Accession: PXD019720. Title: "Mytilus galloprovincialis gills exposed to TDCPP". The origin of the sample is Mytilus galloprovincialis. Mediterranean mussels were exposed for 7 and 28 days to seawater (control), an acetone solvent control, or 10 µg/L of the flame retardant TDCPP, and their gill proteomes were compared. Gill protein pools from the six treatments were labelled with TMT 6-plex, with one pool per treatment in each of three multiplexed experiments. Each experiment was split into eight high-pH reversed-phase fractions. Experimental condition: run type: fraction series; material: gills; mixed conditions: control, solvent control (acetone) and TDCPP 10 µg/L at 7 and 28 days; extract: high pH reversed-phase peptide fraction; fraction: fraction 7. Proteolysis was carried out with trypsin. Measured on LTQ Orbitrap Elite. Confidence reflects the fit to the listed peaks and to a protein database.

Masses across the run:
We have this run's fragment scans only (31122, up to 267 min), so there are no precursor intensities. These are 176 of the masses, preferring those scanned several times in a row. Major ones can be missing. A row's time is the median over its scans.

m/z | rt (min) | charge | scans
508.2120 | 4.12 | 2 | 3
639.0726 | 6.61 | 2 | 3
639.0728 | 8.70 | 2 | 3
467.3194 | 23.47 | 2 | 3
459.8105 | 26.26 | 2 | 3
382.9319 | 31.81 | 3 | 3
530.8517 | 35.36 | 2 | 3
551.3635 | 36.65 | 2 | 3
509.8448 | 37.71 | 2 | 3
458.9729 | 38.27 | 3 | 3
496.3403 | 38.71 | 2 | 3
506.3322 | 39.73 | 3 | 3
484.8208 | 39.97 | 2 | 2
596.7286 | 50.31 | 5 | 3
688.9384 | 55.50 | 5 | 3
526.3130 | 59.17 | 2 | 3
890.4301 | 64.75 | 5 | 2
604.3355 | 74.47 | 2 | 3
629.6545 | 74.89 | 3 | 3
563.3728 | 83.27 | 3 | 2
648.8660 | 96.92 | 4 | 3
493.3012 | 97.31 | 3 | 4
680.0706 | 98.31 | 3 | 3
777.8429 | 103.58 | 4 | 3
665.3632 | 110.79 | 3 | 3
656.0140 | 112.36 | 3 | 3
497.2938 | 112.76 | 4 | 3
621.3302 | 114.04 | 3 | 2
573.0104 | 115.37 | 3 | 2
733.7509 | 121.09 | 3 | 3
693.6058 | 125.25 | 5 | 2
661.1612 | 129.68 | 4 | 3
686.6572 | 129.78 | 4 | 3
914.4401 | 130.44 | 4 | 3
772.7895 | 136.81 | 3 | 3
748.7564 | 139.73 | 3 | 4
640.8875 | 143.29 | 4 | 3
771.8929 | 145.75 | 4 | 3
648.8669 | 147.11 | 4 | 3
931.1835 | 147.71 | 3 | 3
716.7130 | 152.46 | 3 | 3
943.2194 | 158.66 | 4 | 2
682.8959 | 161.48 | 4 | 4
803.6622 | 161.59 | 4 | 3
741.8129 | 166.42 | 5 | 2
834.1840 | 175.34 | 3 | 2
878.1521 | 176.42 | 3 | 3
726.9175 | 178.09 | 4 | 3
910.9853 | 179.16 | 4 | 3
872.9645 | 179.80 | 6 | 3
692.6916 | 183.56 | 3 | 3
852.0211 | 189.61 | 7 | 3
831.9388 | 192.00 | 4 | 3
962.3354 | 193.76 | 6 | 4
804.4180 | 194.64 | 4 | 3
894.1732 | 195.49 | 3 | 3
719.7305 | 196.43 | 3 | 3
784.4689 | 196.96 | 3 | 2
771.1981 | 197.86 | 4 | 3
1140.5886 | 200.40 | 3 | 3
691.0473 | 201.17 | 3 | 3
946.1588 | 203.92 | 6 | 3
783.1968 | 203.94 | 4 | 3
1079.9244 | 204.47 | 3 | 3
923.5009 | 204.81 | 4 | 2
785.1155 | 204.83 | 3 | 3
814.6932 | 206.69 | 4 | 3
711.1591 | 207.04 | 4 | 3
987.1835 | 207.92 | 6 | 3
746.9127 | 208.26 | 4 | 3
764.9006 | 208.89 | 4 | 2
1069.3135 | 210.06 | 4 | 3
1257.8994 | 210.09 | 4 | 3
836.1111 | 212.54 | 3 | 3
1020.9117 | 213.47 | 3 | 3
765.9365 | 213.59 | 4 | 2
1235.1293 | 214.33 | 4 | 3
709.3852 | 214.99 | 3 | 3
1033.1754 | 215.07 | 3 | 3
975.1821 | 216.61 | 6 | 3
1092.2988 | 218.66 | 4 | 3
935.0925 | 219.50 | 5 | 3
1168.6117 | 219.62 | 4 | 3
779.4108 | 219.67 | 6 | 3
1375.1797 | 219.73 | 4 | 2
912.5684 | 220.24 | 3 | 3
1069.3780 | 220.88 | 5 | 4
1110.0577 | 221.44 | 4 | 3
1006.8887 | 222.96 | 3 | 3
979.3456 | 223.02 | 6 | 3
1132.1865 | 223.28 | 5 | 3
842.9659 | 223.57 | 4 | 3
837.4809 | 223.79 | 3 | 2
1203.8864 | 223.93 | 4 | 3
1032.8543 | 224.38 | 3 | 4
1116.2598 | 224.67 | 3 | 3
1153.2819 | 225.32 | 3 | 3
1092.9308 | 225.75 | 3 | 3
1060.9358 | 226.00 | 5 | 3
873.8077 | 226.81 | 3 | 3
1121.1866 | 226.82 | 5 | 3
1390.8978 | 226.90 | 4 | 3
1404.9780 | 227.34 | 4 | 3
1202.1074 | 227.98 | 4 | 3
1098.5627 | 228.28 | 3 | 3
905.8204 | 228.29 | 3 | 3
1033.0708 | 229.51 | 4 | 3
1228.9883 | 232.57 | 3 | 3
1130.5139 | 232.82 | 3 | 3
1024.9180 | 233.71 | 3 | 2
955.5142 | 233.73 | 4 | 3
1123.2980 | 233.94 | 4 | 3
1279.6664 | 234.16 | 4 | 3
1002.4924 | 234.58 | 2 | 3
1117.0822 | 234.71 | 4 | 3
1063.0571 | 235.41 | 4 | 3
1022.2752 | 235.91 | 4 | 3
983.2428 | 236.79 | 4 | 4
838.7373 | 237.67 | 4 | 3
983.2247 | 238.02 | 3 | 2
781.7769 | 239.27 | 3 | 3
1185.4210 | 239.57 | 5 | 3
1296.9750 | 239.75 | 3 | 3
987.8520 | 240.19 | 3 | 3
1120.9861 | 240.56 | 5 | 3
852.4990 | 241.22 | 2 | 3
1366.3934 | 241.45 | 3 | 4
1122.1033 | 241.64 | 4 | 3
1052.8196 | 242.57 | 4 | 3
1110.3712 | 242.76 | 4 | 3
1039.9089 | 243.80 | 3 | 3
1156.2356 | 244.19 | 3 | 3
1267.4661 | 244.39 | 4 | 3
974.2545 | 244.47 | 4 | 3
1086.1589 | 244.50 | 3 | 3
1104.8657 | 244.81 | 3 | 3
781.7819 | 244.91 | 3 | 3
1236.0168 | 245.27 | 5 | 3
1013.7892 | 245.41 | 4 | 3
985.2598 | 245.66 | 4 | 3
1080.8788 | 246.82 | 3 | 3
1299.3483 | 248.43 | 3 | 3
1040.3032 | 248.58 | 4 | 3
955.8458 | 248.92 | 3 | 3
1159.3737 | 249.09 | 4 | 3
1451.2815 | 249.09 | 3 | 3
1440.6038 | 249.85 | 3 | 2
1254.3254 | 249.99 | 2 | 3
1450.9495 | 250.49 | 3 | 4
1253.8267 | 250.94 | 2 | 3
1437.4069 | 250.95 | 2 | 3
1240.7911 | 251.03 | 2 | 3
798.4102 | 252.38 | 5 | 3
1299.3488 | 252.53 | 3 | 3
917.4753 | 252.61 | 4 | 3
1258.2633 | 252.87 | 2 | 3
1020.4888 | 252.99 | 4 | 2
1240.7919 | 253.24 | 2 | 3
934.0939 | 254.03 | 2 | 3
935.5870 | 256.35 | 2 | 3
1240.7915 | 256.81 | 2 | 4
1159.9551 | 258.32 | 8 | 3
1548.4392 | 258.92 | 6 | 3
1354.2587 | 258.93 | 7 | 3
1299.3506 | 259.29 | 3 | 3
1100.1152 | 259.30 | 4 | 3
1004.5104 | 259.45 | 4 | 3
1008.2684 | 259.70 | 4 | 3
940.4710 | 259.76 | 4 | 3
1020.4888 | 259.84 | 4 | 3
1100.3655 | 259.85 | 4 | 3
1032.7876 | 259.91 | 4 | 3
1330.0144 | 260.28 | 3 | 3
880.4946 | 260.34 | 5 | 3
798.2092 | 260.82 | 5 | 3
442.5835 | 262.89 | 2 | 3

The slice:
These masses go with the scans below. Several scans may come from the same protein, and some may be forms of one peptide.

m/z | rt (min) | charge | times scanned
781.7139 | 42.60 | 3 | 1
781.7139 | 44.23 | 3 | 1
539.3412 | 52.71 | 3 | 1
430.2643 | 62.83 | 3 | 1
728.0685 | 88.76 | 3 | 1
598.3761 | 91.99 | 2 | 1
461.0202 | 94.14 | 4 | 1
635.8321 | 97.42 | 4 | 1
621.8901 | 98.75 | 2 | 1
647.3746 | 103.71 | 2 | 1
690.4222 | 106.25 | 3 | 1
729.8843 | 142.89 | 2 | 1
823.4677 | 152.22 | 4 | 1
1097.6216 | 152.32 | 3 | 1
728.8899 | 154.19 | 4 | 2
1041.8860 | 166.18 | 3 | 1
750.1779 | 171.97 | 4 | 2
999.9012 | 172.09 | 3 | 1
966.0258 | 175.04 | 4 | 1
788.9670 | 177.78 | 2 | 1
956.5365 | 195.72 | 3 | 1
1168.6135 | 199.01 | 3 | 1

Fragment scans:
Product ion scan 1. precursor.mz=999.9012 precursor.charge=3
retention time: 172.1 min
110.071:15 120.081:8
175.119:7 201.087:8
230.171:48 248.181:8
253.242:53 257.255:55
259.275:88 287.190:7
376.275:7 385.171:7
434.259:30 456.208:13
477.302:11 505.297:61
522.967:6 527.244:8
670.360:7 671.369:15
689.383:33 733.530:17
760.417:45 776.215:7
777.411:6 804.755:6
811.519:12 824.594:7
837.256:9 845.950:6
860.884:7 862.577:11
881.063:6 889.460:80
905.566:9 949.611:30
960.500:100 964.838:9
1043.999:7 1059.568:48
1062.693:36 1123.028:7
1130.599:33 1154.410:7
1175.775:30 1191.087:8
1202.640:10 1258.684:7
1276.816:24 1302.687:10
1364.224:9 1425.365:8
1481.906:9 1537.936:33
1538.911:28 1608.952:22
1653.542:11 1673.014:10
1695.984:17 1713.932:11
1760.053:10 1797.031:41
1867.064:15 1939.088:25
Interpreted peaks: immonium F = 120.081, internal AE = 201.087, intact tag = 230.171, b1+ = 287.190, y1+ = 376.275, internal PSAE = 385.171, b2+ = 434.259, internal PSAEA = 456.208, a3+ = 477.302, b3+ = 505.297, b5-H2O+ = 671.369, b5+ = 689.383, y2+ = 733.530, b6+ = 760.417, y3+ = 862.577, b7+ = 889.460, y4+ = 949.611, b8+ = 960.500, b9+ = 1059.568, y5+ = 1062.693, b10+ = 1130.599, y6+ = 1175.775, y7+ = 1276.816, b12+ = 1302.687, y10+ = 1537.936, y11+ = 1608.952, y12+ = 1695.984, y13+ = 1797.031
Ranking:
#1 [TMT6plex]-GFAPSAEAVAATSAGGFTILSEK[TMT6plex]K[TMT6plex] - 99%
Source protein: Histone H2A (MGAL_10B002524, A0A8B6DKU4)

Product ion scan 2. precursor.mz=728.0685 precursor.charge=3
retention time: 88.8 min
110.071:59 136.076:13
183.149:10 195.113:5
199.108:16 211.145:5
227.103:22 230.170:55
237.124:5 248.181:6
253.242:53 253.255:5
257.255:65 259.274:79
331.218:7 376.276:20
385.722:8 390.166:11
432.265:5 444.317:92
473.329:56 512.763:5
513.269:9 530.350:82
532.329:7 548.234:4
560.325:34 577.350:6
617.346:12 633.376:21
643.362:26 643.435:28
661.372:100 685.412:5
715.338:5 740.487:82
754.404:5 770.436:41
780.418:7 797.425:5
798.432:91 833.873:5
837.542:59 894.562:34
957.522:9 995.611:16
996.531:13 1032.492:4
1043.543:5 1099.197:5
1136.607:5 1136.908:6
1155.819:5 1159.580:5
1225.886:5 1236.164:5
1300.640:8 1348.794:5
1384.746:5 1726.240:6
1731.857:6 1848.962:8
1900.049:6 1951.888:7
Interpreted peaks: immonium H = 110.071, immonium Y = 136.076, internal PL-CO = 183.149, internal PP = 195.113, internal PE-CO = 199.108, internal PL = 211.145, internal PE = 227.103, intact tag = 230.170, b1+ = 331.218, y1+ = 376.276, internal PEY = 390.166, b2+ = 432.265, y2+ = 473.329, b7++ = 512.763, y3+ = 530.350, a3+ = 532.329, internal PEYTG = 548.234, b3+ = 560.325, a4+ = 633.376, b4-H2O+ = 643.362, y4+ = 643.435, b4+ = 661.372, y5+ = 740.487, a5+ = 770.436, b5-H2O+ = 780.418, b5+ = 798.432, y6+ = 837.542, y7+ = 894.562, y8+ = 995.611
Ranking:
#1 [TMT6plex]-TTQTHPEYTGPPLGPK[TMT6plex] - 99%
Source protein: Transgelin (MGAL_10B015749, A0A8B6CXE7)

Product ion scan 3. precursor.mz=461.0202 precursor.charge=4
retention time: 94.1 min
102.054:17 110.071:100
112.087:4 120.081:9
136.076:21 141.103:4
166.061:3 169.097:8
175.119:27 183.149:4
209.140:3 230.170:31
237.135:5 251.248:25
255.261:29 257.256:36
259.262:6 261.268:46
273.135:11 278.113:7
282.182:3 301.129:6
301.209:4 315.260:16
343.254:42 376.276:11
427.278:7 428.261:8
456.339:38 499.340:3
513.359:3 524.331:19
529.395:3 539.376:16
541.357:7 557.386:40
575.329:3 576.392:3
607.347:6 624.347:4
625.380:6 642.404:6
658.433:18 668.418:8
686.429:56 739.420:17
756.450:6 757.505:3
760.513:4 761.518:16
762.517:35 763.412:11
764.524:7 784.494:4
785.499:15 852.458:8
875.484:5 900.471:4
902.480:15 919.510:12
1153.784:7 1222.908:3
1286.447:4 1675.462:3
Interpreted peaks: immonium E = 102.054, immonium H = 110.071, immonium R-NH3 = 112.087, immonium Y = 136.076, y1+ = 175.119, internal VH-CO = 209.140, intact tag = 230.170, internal VH = 237.135, internal HY-CO = 273.135, internal YN = 278.113, internal HY = 301.129, a1+ = 315.260, b1+ = 343.254, y3-NH3+ = 427.278, b2+ = 456.339, y4-NH3+ = 524.331, a3+ = 529.395, b3-H2O+ = 539.376, y4+ = 541.357, b3+ = 557.386, y5-NH3+ = 625.380, y5+ = 642.404, a4+ = 658.433, b4-H2O+ = 668.418, b4+ = 686.429, y6-NH3+ = 739.420, y6+ = 756.450, a5+ = 757.505, b5+ = 785.499, y7-NH3+ = 902.480, y7+ = 919.510
Ranking:
#1 [TMT6plex]-ILTEVHYNTPLRR - 99%
Source protein: NADH dehydrogenase [ubiquinone] 1 alpha subcomplex subunit 11 (MGAL_10B031310, A0A8B6EXL9)

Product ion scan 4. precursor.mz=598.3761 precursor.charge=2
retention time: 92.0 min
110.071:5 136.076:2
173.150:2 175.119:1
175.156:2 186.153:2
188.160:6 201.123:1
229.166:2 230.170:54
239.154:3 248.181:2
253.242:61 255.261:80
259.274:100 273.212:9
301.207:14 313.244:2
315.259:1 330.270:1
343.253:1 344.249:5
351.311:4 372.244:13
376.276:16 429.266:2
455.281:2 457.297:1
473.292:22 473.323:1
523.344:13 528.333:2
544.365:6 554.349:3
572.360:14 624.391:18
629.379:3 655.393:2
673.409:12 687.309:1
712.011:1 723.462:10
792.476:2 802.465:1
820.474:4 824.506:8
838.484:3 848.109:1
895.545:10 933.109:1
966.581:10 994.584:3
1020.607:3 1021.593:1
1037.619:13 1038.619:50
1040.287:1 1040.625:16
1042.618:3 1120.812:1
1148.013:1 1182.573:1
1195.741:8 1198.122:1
Interpreted peaks: intact tag = 230.170, a1+ = 273.212, b1+ = 301.207, a2+ = 344.249, b2+ = 372.244, y1+ = 376.276, b3-H2O+ = 455.281, b3+ = 473.292, y2+ = 523.344, a4+ = 544.365, b4-H2O+ = 554.349, b4+ = 572.360, y3+ = 624.391, b5-H2O+ = 655.393, b5+ = 673.409, y4+ = 723.462, a6+ = 792.476, b6-H2O+ = 802.465, b6+ = 820.474, y5+ = 824.506, y6+ = 895.545, precursor+ = 1195.741
Ranking:
#1 [TMT6plex]-AATVTFK[TMT6plex] - 99%
Source protein: CD109 antigen (MGAL_10B063223, A0A8B6BTN2)

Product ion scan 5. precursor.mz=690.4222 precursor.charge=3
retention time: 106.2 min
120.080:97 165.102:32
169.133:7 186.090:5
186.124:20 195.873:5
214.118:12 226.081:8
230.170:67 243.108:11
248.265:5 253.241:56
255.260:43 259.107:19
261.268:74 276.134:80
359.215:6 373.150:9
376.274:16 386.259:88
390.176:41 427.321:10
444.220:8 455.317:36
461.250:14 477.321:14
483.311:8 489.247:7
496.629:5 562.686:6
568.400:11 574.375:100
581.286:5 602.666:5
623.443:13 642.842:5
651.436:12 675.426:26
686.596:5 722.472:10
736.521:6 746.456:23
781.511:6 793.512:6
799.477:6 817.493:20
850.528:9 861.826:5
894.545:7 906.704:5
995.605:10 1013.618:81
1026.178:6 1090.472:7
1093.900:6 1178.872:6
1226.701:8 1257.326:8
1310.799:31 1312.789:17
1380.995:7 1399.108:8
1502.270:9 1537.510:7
Interpreted peaks: immonium F = 120.080, internal NV-CO = 186.124, internal NV = 214.118, intact tag = 230.170, internal QN = 243.108, b2-NH3+ = 259.107, b2+ = 276.134, b3-NH3+ = 373.150, y1+ = 376.274, b3+ = 390.176, internal PK[TMT6plex]-CO = 427.321, internal PK[TMT6plex] = 455.317, a4+ = 461.250, y2+ = 477.321, b4+ = 489.247, internal LPK[TMT6plex] = 568.400, y3+ = 574.375, internal PK[TMT6plex]PV = 651.436, y4+ = 675.426, internal PK[TMT6plex]PVA = 722.472, y5+ = 746.456, internal PK[TMT6plex]PVAA = 793.512, y6-H2O+ = 799.477, y6+ = 817.493, y8-H2O+ = 995.605, y8+ = 1013.618
Ranking:
#1 FQNVLPK[TMT6plex]PVAATPTK[TMT6plex] - 99%
Source protein: Histone H2A (MGAL_10B002524, A0A8B6DKU4)

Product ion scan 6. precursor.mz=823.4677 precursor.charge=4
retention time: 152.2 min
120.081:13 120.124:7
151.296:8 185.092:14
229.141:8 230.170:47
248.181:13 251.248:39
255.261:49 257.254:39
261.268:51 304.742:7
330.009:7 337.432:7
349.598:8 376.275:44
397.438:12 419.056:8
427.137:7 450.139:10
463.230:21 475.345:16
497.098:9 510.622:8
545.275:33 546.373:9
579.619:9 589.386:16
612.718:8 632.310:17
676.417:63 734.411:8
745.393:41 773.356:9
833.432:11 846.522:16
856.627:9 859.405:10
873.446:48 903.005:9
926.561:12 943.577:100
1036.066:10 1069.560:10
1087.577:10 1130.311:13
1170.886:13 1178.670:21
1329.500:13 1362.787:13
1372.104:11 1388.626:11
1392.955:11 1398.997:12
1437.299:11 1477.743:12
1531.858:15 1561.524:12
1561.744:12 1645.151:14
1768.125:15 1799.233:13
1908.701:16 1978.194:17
Interpreted peaks: intact tag = 230.170, y1+ = 376.275, y2+ = 475.345, b3+ = 545.275, y3+ = 589.386, b4+ = 632.310, y4+ = 676.417, b5+ = 745.393, y6+ = 846.522, b6+ = 873.446, y7-NH3+ = 926.561, y7+ = 943.577, b8-H2O+ = 1069.560, b8+ = 1087.577
Ranking:
#1 [TMT6plex]-EADSLQLTVK[TMT6plex]PMSSVTTTPGLSNVK[TMT6plex] - 90%
Source protein: Uncharacterized protein (MGAL_10B030373, A0A8B6DR16)

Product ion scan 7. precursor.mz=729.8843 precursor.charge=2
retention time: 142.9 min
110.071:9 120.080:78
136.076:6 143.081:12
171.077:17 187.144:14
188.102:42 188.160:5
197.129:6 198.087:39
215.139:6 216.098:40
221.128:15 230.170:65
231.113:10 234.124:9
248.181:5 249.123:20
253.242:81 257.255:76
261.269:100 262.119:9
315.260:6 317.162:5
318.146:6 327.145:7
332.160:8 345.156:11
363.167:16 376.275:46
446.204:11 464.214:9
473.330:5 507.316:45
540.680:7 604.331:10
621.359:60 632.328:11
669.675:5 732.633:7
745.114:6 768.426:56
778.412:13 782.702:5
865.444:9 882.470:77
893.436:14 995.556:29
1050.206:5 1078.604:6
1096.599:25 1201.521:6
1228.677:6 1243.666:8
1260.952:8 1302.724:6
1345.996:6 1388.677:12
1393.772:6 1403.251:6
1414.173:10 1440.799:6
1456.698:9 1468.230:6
Interpreted peaks: immonium F = 120.080, internal TL-CO = 187.144, a2+ = 188.102, internal TL-H2O = 197.129, b2-H2O+ = 198.087, internal TL = 215.139, b2+ = 216.098, internal TF-CO = 221.128, intact tag = 230.170, internal TF-H2O = 231.113, internal NF-CO = 234.124, internal TF = 249.123, internal NF = 262.119, b3-H2O+ = 345.156, b3+ = 363.167, y1+ = 376.275, b4-H2O+ = 446.204, b4+ = 464.214, y2+ = 507.316, y3-NH3+ = 604.331, y3+ = 621.359, y4+ = 768.426, y5-NH3+ = 865.444, y5+ = 882.470, y6+ = 995.556, y7+ = 1096.599, y8+ = 1243.666
Ranking:
#1 NTFTLNFNMK[TMT6plex] - 99%
Source protein: Uncharacterized protein (MGAL_10B030373, A0A8B6DR16)

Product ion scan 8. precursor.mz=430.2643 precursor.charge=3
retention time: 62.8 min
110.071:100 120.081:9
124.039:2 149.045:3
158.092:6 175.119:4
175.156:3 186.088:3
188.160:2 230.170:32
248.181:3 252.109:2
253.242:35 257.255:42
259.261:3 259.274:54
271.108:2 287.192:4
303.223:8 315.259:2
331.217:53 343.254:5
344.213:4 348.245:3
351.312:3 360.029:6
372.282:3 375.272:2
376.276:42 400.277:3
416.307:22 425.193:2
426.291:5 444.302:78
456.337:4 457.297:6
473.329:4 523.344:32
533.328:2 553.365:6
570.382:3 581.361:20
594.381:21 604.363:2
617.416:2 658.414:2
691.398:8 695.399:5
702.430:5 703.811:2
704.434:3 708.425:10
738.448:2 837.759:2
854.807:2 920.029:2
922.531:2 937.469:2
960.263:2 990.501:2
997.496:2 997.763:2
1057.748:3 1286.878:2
Interpreted peaks: immonium H = 110.071, immonium F = 120.081, internal NA-CO = 158.092, internal NA = 186.088, intact tag = 230.170, internal HN = 252.109, a1+ = 303.223, b1+ = 331.217, y1+ = 376.276, a2+ = 416.307, b2-H2O+ = 426.291, b2+ = 444.302, y2+ = 523.344, a3+ = 553.365, b3+ = 581.361, y3+ = 594.381, y4-NH3+ = 691.398, b4+ = 695.399, y4+ = 708.425
Ranking:
#1 [TMT6plex]-TIHNAFK[TMT6plex] - 99%
Source protein: Histone H2A (MGAL_10B002524, A0A8B6DKU4)

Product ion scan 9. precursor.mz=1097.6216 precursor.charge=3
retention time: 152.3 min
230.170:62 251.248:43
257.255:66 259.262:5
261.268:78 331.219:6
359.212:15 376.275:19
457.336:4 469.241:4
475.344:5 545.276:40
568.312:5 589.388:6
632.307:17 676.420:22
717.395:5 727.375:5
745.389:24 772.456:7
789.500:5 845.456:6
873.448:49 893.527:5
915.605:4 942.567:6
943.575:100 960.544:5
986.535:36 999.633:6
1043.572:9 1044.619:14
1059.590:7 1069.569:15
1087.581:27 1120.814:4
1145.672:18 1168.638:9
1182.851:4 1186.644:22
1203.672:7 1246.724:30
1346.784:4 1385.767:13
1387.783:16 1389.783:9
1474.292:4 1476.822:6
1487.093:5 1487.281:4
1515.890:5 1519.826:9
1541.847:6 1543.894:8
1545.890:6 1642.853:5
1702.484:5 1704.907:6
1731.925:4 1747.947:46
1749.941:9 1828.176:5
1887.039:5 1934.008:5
Same neutral mass as scan 6, in a different charge state and at about the same time. The peaks in common include scan 6's b5+, b6+, b8+, y1+, y2+, y3+, y4+ and y7+.
Interpreted peaks: intact tag = 230.170, a1+ = 331.219, b1+ = 359.212, y1+ = 376.275, internal PGLSN = 469.241, y2+ = 475.344, b3+ = 545.276, internal PGLSNV = 568.312, y3+ = 589.388, b4+ = 632.307, y4+ = 676.420, a5+ = 717.395, b5-H2O+ = 727.375, b5+ = 745.389, b10++ = 772.456, y5+ = 789.500, a6+ = 845.456, b6+ = 873.448, y7+ = 943.575, b7+ = 986.535, y8+ = 1044.619, a8+ = 1059.590, b8-H2O+ = 1069.569, b8+ = 1087.581, y9+ = 1145.672, b9-H2O+ = 1168.638, b9+ = 1186.644, y10+ = 1246.724, b10+ = 1543.894, y15+ = 1747.947
Ranking:
#1 [TMT6plex]-EADSLQLTVK[TMT6plex]PMSSVTTTPGLSNVK[TMT6plex] - 99%
Source protein: Uncharacterized protein (MGAL_10B030373, A0A8B6DR16)

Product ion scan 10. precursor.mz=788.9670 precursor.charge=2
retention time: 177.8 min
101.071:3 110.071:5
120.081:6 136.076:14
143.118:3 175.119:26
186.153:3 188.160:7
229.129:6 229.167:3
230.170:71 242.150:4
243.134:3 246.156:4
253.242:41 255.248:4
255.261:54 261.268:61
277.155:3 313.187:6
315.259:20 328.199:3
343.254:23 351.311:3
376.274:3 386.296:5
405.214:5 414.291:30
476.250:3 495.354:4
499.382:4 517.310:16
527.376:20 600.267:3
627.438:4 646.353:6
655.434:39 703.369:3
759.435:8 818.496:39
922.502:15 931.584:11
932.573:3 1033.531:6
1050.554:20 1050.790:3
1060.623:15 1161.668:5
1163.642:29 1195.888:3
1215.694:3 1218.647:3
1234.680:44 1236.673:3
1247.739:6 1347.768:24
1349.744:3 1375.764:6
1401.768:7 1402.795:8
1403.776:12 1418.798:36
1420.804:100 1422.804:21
Interpreted peaks: immonium Q = 101.071, immonium Y = 136.076, y1+ = 175.119, y2-NH3+ = 229.129, intact tag = 230.170, internal LQ = 242.150, internal LE = 243.134, y2+ = 246.156, internal YL = 277.155, internal ALQ = 313.187, a1+ = 315.259, y3-NH3+ = 328.199, b1+ = 343.254, a2+ = 386.296, internal LQY = 405.214, b2+ = 414.291, internal ALQY = 476.250, a3+ = 499.382, y5+ = 517.310, b3+ = 527.376, a4+ = 627.438, y6+ = 646.353, b4+ = 655.434, y7+ = 759.435, b5+ = 818.496, y8+ = 922.502, b6+ = 931.584, y9-NH3+ = 1033.531, y9+ = 1050.554, b7+ = 1060.623, b8+ = 1161.668, y10+ = 1163.642, y11+ = 1234.680
Ranking:
#1 [TMT6plex]-LALQYLETAVAR - 99%
Source protein: Dynein heavy chain, axonemal (MGAL_10B089675, A0A8B6FDU3)

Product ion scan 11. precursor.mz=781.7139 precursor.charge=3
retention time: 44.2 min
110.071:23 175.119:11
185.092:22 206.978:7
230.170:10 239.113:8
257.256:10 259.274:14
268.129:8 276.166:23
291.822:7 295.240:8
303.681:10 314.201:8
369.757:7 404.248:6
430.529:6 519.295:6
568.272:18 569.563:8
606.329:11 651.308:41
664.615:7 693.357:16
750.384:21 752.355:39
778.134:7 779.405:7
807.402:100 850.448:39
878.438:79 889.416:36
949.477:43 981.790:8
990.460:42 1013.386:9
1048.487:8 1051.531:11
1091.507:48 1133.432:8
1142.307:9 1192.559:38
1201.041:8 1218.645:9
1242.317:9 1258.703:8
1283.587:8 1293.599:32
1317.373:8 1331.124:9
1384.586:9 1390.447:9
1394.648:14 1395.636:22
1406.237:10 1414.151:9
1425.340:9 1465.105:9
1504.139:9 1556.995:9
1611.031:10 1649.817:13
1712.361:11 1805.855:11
Interpreted peaks: immonium H = 110.071, y1+ = 175.119, internal TT[Dehydrated] = 185.092, intact tag = 230.170, internal TH = 239.113, y2+ = 276.166, b3+ = 519.295, y4+ = 568.272, b4+ = 606.329, y5+ = 651.308, b5+ = 693.357, b6+ = 750.384, y6+ = 752.355, a7+ = 779.405, b7+ = 807.402, a8+ = 850.448, b8+ = 878.438, y7+ = 889.416, b9+ = 949.477, y8+ = 990.460, y9+ = 1091.507, y10+ = 1192.559, y11+ = 1293.599, y12+ = 1394.648
Ranking:
#1 [TMT6plex]-STTSSGGAATTTTTHTT[Dehydrated]YETR - 85%
Source protein: Speriolin C-terminal domain-containing protein (MGAL_10B009954, A0A8B6BFZ5)

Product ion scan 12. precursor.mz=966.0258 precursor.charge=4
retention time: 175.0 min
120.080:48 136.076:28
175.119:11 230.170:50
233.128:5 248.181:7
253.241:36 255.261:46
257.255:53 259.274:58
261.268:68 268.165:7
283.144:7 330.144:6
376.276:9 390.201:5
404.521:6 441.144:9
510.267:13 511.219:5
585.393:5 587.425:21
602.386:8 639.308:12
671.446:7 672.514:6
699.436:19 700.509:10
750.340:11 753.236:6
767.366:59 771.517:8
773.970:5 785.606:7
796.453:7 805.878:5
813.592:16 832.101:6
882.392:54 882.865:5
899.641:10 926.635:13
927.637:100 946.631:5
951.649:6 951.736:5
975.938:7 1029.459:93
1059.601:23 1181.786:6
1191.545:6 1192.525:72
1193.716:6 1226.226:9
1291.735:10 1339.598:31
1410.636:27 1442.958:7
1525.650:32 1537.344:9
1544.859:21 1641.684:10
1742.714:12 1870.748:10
Interpreted peaks: immonium F = 120.080, immonium Y = 136.076, y1+ = 175.119, intact tag = 230.170, internal PAV = 268.165, y4+ = 510.267, b1+ = 587.425, internal PFK[TMT6plex] = 602.386, y5+ = 639.308, a2+ = 672.514, internal PPFK[TMT6plex] = 699.436, b2+ = 700.509, y6-NH3+ = 750.340, y6+ = 767.366, a3+ = 785.606, b3+ = 813.592, y7+ = 882.392, a4+ = 899.641, b4+ = 927.637, y16-H2O++ = 975.938, y8+ = 1029.459, y9+ = 1192.525, b16++ = 1226.226, y10+ = 1339.598, y11+ = 1410.636, y12+ = 1525.650
Ranking:
#1 [TMT6plex]-K[TMT6plex]ILNPPFK[TMT6plex]PAVVQTDDAFYFDQEFTSR - 99%
Source protein: Ribosomal protein S6 kinase (MGAL_10B027742, A0A8B6C8G8)

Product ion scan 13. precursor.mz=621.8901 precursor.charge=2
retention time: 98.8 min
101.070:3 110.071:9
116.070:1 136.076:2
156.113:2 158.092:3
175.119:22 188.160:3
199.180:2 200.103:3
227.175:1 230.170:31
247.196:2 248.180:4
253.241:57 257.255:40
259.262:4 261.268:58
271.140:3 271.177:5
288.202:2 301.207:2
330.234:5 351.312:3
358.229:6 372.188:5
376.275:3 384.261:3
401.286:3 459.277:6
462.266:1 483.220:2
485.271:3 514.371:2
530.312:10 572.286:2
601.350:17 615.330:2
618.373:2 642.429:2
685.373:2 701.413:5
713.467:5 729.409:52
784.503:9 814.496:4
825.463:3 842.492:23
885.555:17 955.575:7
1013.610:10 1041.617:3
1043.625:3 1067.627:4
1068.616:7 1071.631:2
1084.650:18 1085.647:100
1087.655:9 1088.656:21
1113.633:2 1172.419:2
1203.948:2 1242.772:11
Interpreted peaks: immonium Q = 101.070, y1-NH3+ = 158.092, y1+ = 175.119, intact tag = 230.170, internal AAQ = 271.140, y2-NH3+ = 271.177, y2+ = 288.202, a1+ = 330.234, b1+ = 358.229, internal TAAQ = 372.188, y3-NH3+ = 384.261, y3+ = 401.286, b2+ = 459.277, y4+ = 514.371, b3+ = 530.312, b4+ = 601.350, y5+ = 642.429, a5+ = 701.413, y6+ = 713.467, b5+ = 729.409, y7+ = 784.503, a6+ = 814.496, b6-NH3+ = 825.463, b6+ = 842.492, y8+ = 885.555, b7+ = 955.575, precursor+ = 1242.772
Ranking:
#1 [TMT6plex]-QTAAQIILR - 99%
Source protein: Histone H2A (MGAL_10B002524, A0A8B6DKU4)

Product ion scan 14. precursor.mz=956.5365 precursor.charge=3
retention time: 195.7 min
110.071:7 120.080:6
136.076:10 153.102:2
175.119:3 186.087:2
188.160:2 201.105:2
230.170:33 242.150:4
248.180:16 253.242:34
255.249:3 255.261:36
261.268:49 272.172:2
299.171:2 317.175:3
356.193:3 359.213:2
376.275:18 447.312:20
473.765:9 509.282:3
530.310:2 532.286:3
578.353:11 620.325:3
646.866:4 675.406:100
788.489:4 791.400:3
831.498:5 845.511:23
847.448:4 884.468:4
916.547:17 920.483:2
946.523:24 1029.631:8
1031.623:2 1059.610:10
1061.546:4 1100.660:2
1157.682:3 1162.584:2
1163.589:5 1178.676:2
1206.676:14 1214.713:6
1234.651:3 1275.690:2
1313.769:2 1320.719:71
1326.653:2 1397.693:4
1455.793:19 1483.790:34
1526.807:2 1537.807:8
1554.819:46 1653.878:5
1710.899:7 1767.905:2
Interpreted peaks: immonium F = 120.080, immonium Y = 136.076, internal GGA = 186.087, intact tag = 230.170, internal GAL = 242.150, internal GGAL = 299.171, b1+ = 359.213, y1+ = 376.275, y2+ = 447.312, b4++ = 473.765, b5++ = 530.310, y3+ = 578.353, y4+ = 675.406, y5+ = 788.489, b3+ = 831.498, y6+ = 845.511, b11-NH3++ = 847.448, b12++ = 884.468, y7+ = 916.547, b4+ = 946.523, y8+ = 1029.631, b5+ = 1059.610, y9+ = 1100.660, y10+ = 1157.682, a6+ = 1178.676, b6+ = 1206.676, y11+ = 1214.713, y12+ = 1313.769, b7+ = 1320.719, a8+ = 1455.793, b8+ = 1483.790, b9+ = 1554.819, b10+ = 1653.878, b11+ = 1710.899
Ranking:
#1 [TMT6plex]-EK[TMT6plex]DDIFNYAVGGALAGLPMAK[TMT6plex] - 99%
Source protein: NADH dehydrogenase [ubiquinone] 1 alpha subcomplex subunit 11 (MGAL_10B031310, A0A8B6EXL9)

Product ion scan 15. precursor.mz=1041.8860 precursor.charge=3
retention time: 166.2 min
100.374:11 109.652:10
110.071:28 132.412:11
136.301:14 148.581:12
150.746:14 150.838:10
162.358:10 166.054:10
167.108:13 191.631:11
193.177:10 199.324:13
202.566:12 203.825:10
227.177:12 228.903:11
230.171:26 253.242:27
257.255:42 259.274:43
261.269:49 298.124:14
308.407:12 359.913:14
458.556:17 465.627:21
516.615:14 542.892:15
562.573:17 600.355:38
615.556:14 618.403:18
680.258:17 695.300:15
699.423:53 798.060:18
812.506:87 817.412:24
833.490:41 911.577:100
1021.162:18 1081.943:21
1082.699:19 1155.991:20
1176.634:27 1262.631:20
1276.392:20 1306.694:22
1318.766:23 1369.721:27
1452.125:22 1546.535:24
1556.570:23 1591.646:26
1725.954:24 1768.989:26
Interpreted peaks: immonium H = 110.071, intact tag = 230.171, b4+ = 600.355, y3+ = 618.403, b5+ = 699.423, b6+ = 812.506, y6+ = 833.490, b7+ = 911.577, y11+ = 1306.694
Ranking:
#1 [TMT6plex]-IAADVIVHPTSSSFYMGGEVGSAIEK[TMT6plex] - 90%
Source protein: Histone H2A (MGAL_10B002524, A0A8B6DKU4)

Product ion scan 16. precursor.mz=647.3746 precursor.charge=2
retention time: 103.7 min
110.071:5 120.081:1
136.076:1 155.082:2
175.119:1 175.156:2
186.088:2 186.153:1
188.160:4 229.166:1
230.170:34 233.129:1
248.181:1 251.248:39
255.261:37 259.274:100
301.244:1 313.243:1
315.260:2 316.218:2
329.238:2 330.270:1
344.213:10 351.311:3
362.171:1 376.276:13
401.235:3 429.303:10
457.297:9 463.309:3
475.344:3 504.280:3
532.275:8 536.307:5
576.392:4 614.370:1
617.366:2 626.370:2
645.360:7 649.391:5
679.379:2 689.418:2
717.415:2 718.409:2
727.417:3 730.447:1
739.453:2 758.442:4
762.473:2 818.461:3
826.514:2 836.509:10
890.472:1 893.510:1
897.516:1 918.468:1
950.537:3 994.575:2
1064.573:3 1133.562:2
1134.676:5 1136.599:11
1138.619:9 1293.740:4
Interpreted peaks: intact tag = 230.170, a1+ = 316.218, b1+ = 344.213, y1+ = 376.276, b2+ = 401.235, a3+ = 504.280, b3+ = 532.275, y2+ = 536.307, a4+ = 617.366, b4+ = 645.360, y3+ = 649.391, a5+ = 730.447, b5+ = 758.442, y4+ = 762.473, y5+ = 893.510, b6+ = 918.468, y6+ = 950.537, precursor+ = 1293.740
Ranking:
#1 [TMT6plex]-NGMLLC[Carbamidomethyl]K[TMT6plex] - 99%
Source protein: Transgelin (MGAL_10B074503, A0A8B6CWL2)

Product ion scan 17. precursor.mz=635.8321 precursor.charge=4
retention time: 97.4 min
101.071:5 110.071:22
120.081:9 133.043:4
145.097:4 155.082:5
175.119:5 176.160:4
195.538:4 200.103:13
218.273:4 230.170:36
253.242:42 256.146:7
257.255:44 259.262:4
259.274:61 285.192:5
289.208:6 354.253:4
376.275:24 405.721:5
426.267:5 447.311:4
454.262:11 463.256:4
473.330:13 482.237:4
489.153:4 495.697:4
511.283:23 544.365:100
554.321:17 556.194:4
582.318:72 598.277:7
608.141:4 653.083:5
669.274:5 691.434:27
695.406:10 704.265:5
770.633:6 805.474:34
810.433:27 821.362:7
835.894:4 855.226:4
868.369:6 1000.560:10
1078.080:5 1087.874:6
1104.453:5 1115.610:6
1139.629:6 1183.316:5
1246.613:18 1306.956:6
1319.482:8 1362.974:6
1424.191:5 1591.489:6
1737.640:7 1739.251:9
Interpreted peaks: immonium H = 110.071, immonium F = 120.081, immonium C(cam) = 133.043, internal AGA = 200.103, intact tag = 230.170, b3++ = 256.146, a1+ = 289.208, y1+ = 376.275, b6++ = 405.721, a2+ = 426.267, y2+ = 447.311, b2+ = 454.262, y6-NH3++ = 463.256, b3+ = 511.283, y3+ = 544.365, a4+ = 554.321, b4+ = 582.318, y4+ = 691.434, b5+ = 695.406, y5+ = 805.474, b6+ = 810.433, y9+ = 1246.613
Ranking:
#1 [TMT6plex]-SHGALDTAGAAIC[Carbamidomethyl]SGHNFPAK[TMT6plex] - 99%
Source protein: a variant or close relative of Histone H2A (MGAL_10B002524, A0A8B6DKU4)

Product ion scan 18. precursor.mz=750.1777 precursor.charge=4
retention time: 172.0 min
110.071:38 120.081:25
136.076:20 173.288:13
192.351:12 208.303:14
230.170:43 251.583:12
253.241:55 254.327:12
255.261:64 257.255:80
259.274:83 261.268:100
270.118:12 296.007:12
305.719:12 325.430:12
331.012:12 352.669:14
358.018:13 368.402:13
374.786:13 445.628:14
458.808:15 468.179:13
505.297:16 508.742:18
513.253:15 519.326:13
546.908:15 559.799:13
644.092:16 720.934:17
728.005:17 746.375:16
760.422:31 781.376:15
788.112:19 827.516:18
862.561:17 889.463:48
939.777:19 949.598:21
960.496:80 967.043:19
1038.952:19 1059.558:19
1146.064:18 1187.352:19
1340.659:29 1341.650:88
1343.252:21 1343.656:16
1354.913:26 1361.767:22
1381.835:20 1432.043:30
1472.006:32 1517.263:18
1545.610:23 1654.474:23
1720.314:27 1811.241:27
The same neutral mass as scan 1, at another charge and at about the same time. Shared peaks include scan 1's b3+, b6+, b7+, b8+, b9+, y3+ and y4+.
Interpreted peaks: immonium F = 120.081, intact tag = 230.170, b3+ = 505.297, b6+ = 760.422, y3+ = 862.561, b7+ = 889.463, y4+ = 949.598, b8+ = 960.496, b9+ = 1059.558
Ranking:
#1 [TMT6plex]-GFAPSAEAVAATSAGGFTILSEK[TMT6plex]K[TMT6plex] - 90%
Source protein: Histone H2A (MGAL_10B002524, A0A8B6DKU4)

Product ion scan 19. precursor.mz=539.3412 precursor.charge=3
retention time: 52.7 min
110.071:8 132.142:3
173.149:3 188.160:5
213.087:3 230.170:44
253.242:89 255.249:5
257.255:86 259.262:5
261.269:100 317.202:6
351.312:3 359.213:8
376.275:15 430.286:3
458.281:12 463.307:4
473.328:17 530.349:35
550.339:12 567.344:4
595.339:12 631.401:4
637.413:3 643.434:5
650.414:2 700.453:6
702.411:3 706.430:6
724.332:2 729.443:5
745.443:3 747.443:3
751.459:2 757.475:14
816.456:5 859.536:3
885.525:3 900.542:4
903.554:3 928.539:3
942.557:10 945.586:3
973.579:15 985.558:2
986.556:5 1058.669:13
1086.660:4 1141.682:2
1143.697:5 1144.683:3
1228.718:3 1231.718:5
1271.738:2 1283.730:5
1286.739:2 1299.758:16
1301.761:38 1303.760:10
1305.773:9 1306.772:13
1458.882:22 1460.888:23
Interpreted peaks: intact tag = 230.170, b1+ = 317.202, y1+ = 376.275, y2+ = 473.328, y3+ = 530.349, y4+ = 643.434, y9++ = 650.414, y5+ = 700.453, y6+ = 757.475, b4+ = 859.536, y7+ = 885.525, y8+ = 942.557, a6+ = 945.586, b6+ = 973.579, a7+ = 1058.669, b7+ = 1086.660, b8+ = 1143.697
Ranking:
#1 [TMT6plex]-SK[TMT6plex]GQGGIGPK[TMT6plex] - 99%
Source protein: Transgelin (MGAL_10B074503, A0A8B6CWL2)

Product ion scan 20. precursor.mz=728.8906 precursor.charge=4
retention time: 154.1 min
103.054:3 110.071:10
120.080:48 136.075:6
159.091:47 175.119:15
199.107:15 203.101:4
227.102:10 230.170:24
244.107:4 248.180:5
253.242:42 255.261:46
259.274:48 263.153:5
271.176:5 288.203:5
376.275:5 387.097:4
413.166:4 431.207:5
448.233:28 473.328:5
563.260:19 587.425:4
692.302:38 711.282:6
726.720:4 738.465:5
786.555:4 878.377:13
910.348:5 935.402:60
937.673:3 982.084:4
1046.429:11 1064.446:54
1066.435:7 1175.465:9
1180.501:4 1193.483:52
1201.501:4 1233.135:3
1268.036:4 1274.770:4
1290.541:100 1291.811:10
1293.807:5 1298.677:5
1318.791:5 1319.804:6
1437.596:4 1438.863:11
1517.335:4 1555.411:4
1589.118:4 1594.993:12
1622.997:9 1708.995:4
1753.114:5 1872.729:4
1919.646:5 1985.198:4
Interpreted peaks: immonium F = 120.080, immonium W = 159.091, y1+ = 175.119, internal PE-CO = 199.107, internal PE = 227.102, intact tag = 230.170, internal GW = 244.107, y2-NH3+ = 271.176, y2+ = 288.203, internal PEEG = 413.166, y3-NH3+ = 431.207, y3+ = 448.233, y4+ = 563.260, b1+ = 587.425, y5+ = 692.302, b6++ = 738.465, y6+ = 878.377, y7+ = 935.402, y8-H2O+ = 1046.429, y8+ = 1064.446, y9-H2O+ = 1175.465, y9+ = 1193.483, y10+ = 1290.541, y11+ = 1437.596, b7+ = 1622.997
Ranking:
#1 [TMT6plex]-K[TMT6plex]K[TMT6plex]PFTWFPEEGWEDC[Carbamidomethyl]IR - 99%
Source protein: Dynein heavy chain, axonemal (MGAL_10B089675, A0A8B6FDU3)

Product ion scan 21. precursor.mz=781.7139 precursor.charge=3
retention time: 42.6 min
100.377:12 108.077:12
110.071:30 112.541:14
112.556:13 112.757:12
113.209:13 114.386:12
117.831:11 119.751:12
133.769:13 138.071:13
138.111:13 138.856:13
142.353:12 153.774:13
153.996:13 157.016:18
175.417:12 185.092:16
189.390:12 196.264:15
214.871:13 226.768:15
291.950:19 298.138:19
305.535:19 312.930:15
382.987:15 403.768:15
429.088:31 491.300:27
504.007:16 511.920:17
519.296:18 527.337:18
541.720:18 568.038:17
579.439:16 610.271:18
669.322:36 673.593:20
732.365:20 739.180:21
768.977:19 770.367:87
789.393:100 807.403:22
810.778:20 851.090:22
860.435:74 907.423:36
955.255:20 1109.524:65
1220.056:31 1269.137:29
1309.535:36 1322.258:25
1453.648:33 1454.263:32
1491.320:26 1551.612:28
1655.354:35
Interpreted peaks: immonium H = 110.071, a3+ = 491.300, b3+ = 519.296, y5+ = 669.322, b6+ = 732.365, y6+ = 770.367, b7+ = 789.393, b8+ = 860.435, y7+ = 907.423, y9+ = 1109.524
Ranking:
#1 [TMT6plex]-STTSS[Dehydrated]GGAATTTTTHTTYETR - 20%
#2 [TMT6plex]-STTS[Dehydrated]SGGAATTTTTHTTYETR - 20%
Same sequence; the site is what is uncertain.
Source protein: Speriolin C-terminal domain-containing protein (MGAL_10B009954, A0A8B6BFZ5), if the peptide is right

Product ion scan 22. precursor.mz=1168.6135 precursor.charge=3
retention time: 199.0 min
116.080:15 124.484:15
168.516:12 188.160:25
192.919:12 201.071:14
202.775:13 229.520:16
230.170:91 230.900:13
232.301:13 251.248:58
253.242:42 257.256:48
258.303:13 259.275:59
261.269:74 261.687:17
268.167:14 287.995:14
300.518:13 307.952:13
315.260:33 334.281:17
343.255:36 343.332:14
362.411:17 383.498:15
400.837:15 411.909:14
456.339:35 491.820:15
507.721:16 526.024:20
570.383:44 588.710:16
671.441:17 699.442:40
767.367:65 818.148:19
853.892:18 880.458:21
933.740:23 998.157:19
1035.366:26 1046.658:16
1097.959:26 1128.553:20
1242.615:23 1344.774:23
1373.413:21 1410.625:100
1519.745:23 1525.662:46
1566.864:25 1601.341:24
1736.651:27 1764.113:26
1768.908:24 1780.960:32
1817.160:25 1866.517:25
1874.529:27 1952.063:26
Relative to scan 12, this peptide measures about 357.26 Da lighter. Recurring here: that scan's y6+, y11+ and y12+. Moved by the same mass: scan 12's b2+ to 343.255 (b1+ here), b3+ to 456.339 (b2+ here), b4+ to 570.383 (b3+ here).
Interpreted peaks: intact tag = 230.170, internal PAV = 268.167, a1+ = 315.260, b1+ = 343.255, b2+ = 456.339, b3+ = 570.383, internal PPFK[TMT6plex] = 699.442, y6+ = 767.367, y11+ = 1410.625, y12+ = 1525.662
Ranking:
#1 [TMT6plex]-ILNPPFK[TMT6plex]PAVVQTDDAFYFDQEFTSR - 60%
Source protein: Ribosomal protein S6 kinase (MGAL_10B027742, A0A8B6C8G8), if the peptide is right

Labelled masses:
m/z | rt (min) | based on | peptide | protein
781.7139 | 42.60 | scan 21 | [TMT6plex]-STTSS[Dehydrated]GGAATTTTTHTTYETR (only a guess) | Speriolin C-terminal domain-containing protein (A0A8B6BFZ5), if the peptide is right
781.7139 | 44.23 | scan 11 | [TMT6plex]-STTSSGGAATTTTTHTT[Dehydrated]YETR | Speriolin C-terminal domain-containing protein (A0A8B6BFZ5)
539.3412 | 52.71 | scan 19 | [TMT6plex]-SK[TMT6plex]GQGGIGPK[TMT6plex] | Transgelin (A0A8B6CWL2)
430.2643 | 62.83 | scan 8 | [TMT6plex]-TIHNAFK[TMT6plex] | Histone H2A (A0A8B6DKU4)
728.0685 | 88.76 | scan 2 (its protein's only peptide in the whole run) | [TMT6plex]-TTQTHPEYTGPPLGPK[TMT6plex] | Transgelin (A0A8B6CXE7) (rests on one peptide)
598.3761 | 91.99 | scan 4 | [TMT6plex]-AATVTFK[TMT6plex] | CD109 antigen (A0A8B6BTN2)
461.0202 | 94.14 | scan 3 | [TMT6plex]-ILTEVHYNTPLRR | NADH dehydrogenase [ubiquinone] 1 alpha subcomplex subunit 11 (A0A8B6EXL9)
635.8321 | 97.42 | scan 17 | [TMT6plex]-SHGALDTAGAAIC[Carbamidomethyl]SGHNFPAK[TMT6plex] | a variant or close relative of Histone H2A (A0A8B6DKU4)
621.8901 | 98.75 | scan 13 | [TMT6plex]-QTAAQIILR | Histone H2A (A0A8B6DKU4)
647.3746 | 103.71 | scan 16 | [TMT6plex]-NGMLLC[Carbamidomethyl]K[TMT6plex] | Transgelin (A0A8B6CWL2)
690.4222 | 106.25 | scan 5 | FQNVLPK[TMT6plex]PVAATPTK[TMT6plex] | Histone H2A (A0A8B6DKU4)
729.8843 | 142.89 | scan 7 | NTFTLNFNMK[TMT6plex] | Uncharacterized protein (A0A8B6DR16)
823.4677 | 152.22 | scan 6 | [TMT6plex]-EADSLQLTVK[TMT6plex]PMSSVTTTPGLSNVK[TMT6plex] | Uncharacterized protein (A0A8B6DR16)
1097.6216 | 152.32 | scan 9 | [TMT6plex]-EADSLQLTVK[TMT6plex]PMSSVTTTPGLSNVK[TMT6plex] | Uncharacterized protein (A0A8B6DR16)
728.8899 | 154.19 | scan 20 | [TMT6plex]-K[TMT6plex]K[TMT6plex]PFTWFPEEGWEDC[Carbamidomethyl]IR | Dynein heavy chain, axonemal (A0A8B6FDU3)
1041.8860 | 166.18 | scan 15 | [TMT6plex]-IAADVIVHPTSSSFYMGGEVGSAIEK[TMT6plex] | Histone H2A (A0A8B6DKU4)
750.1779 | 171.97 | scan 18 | [TMT6plex]-GFAPSAEAVAATSAGGFTILSEK[TMT6plex]K[TMT6plex] | Histone H2A (A0A8B6DKU4)
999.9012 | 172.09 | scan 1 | [TMT6plex]-GFAPSAEAVAATSAGGFTILSEK[TMT6plex]K[TMT6plex] | Histone H2A (A0A8B6DKU4)
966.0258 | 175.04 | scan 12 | [TMT6plex]-K[TMT6plex]ILNPPFK[TMT6plex]PAVVQTDDAFYFDQEFTSR | Ribosomal protein S6 kinase (A0A8B6C8G8)
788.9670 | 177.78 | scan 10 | [TMT6plex]-LALQYLETAVAR | Dynein heavy chain, axonemal (A0A8B6FDU3)
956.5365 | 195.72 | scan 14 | [TMT6plex]-EK[TMT6plex]DDIFNYAVGGALAGLPMAK[TMT6plex] | NADH dehydrogenase [ubiquinone] 1 alpha subcomplex subunit 11 (A0A8B6EXL9)
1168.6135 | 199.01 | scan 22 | [TMT6plex]-ILNPPFK[TMT6plex]PAVVQTDDAFYFDQEFTSR (uncertain) | Ribosomal protein S6 kinase (A0A8B6C8G8), if the peptide is right

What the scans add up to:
- Scans 1, 5, 8, 13, 15, 17 and 18: 6 peptides of Histone H2A (MGAL_10B002524, A0A8B6DKU4) or of its close relatives.
- Scans 3 and 14: 2 peptides of NADH dehydrogenase [ubiquinone] 1 alpha subcomplex subunit 11 (MGAL_10B031310, A0A8B6EXL9). These scans cover residues 22-34 and 115-135 of its 197 residues.
- Scans 6, 7 and 9: 2 peptides of Uncharacterized protein (MGAL_10B030373, A0A8B6DR16). These scans cover residues 1162-1196 of its 2058 residues.
- Scans 10 and 20: 2 peptides of Dynein heavy chain, axonemal (MGAL_10B089675, A0A8B6FDU3). These scans cover residues 590-606 and 745-756 of its 1298 residues.
- Scans 16 and 19: 2 peptides of Transgelin (MGAL_10B074503, A0A8B6CWL2). These scans cover residues 57-63 and 138-147 of its 193 residues.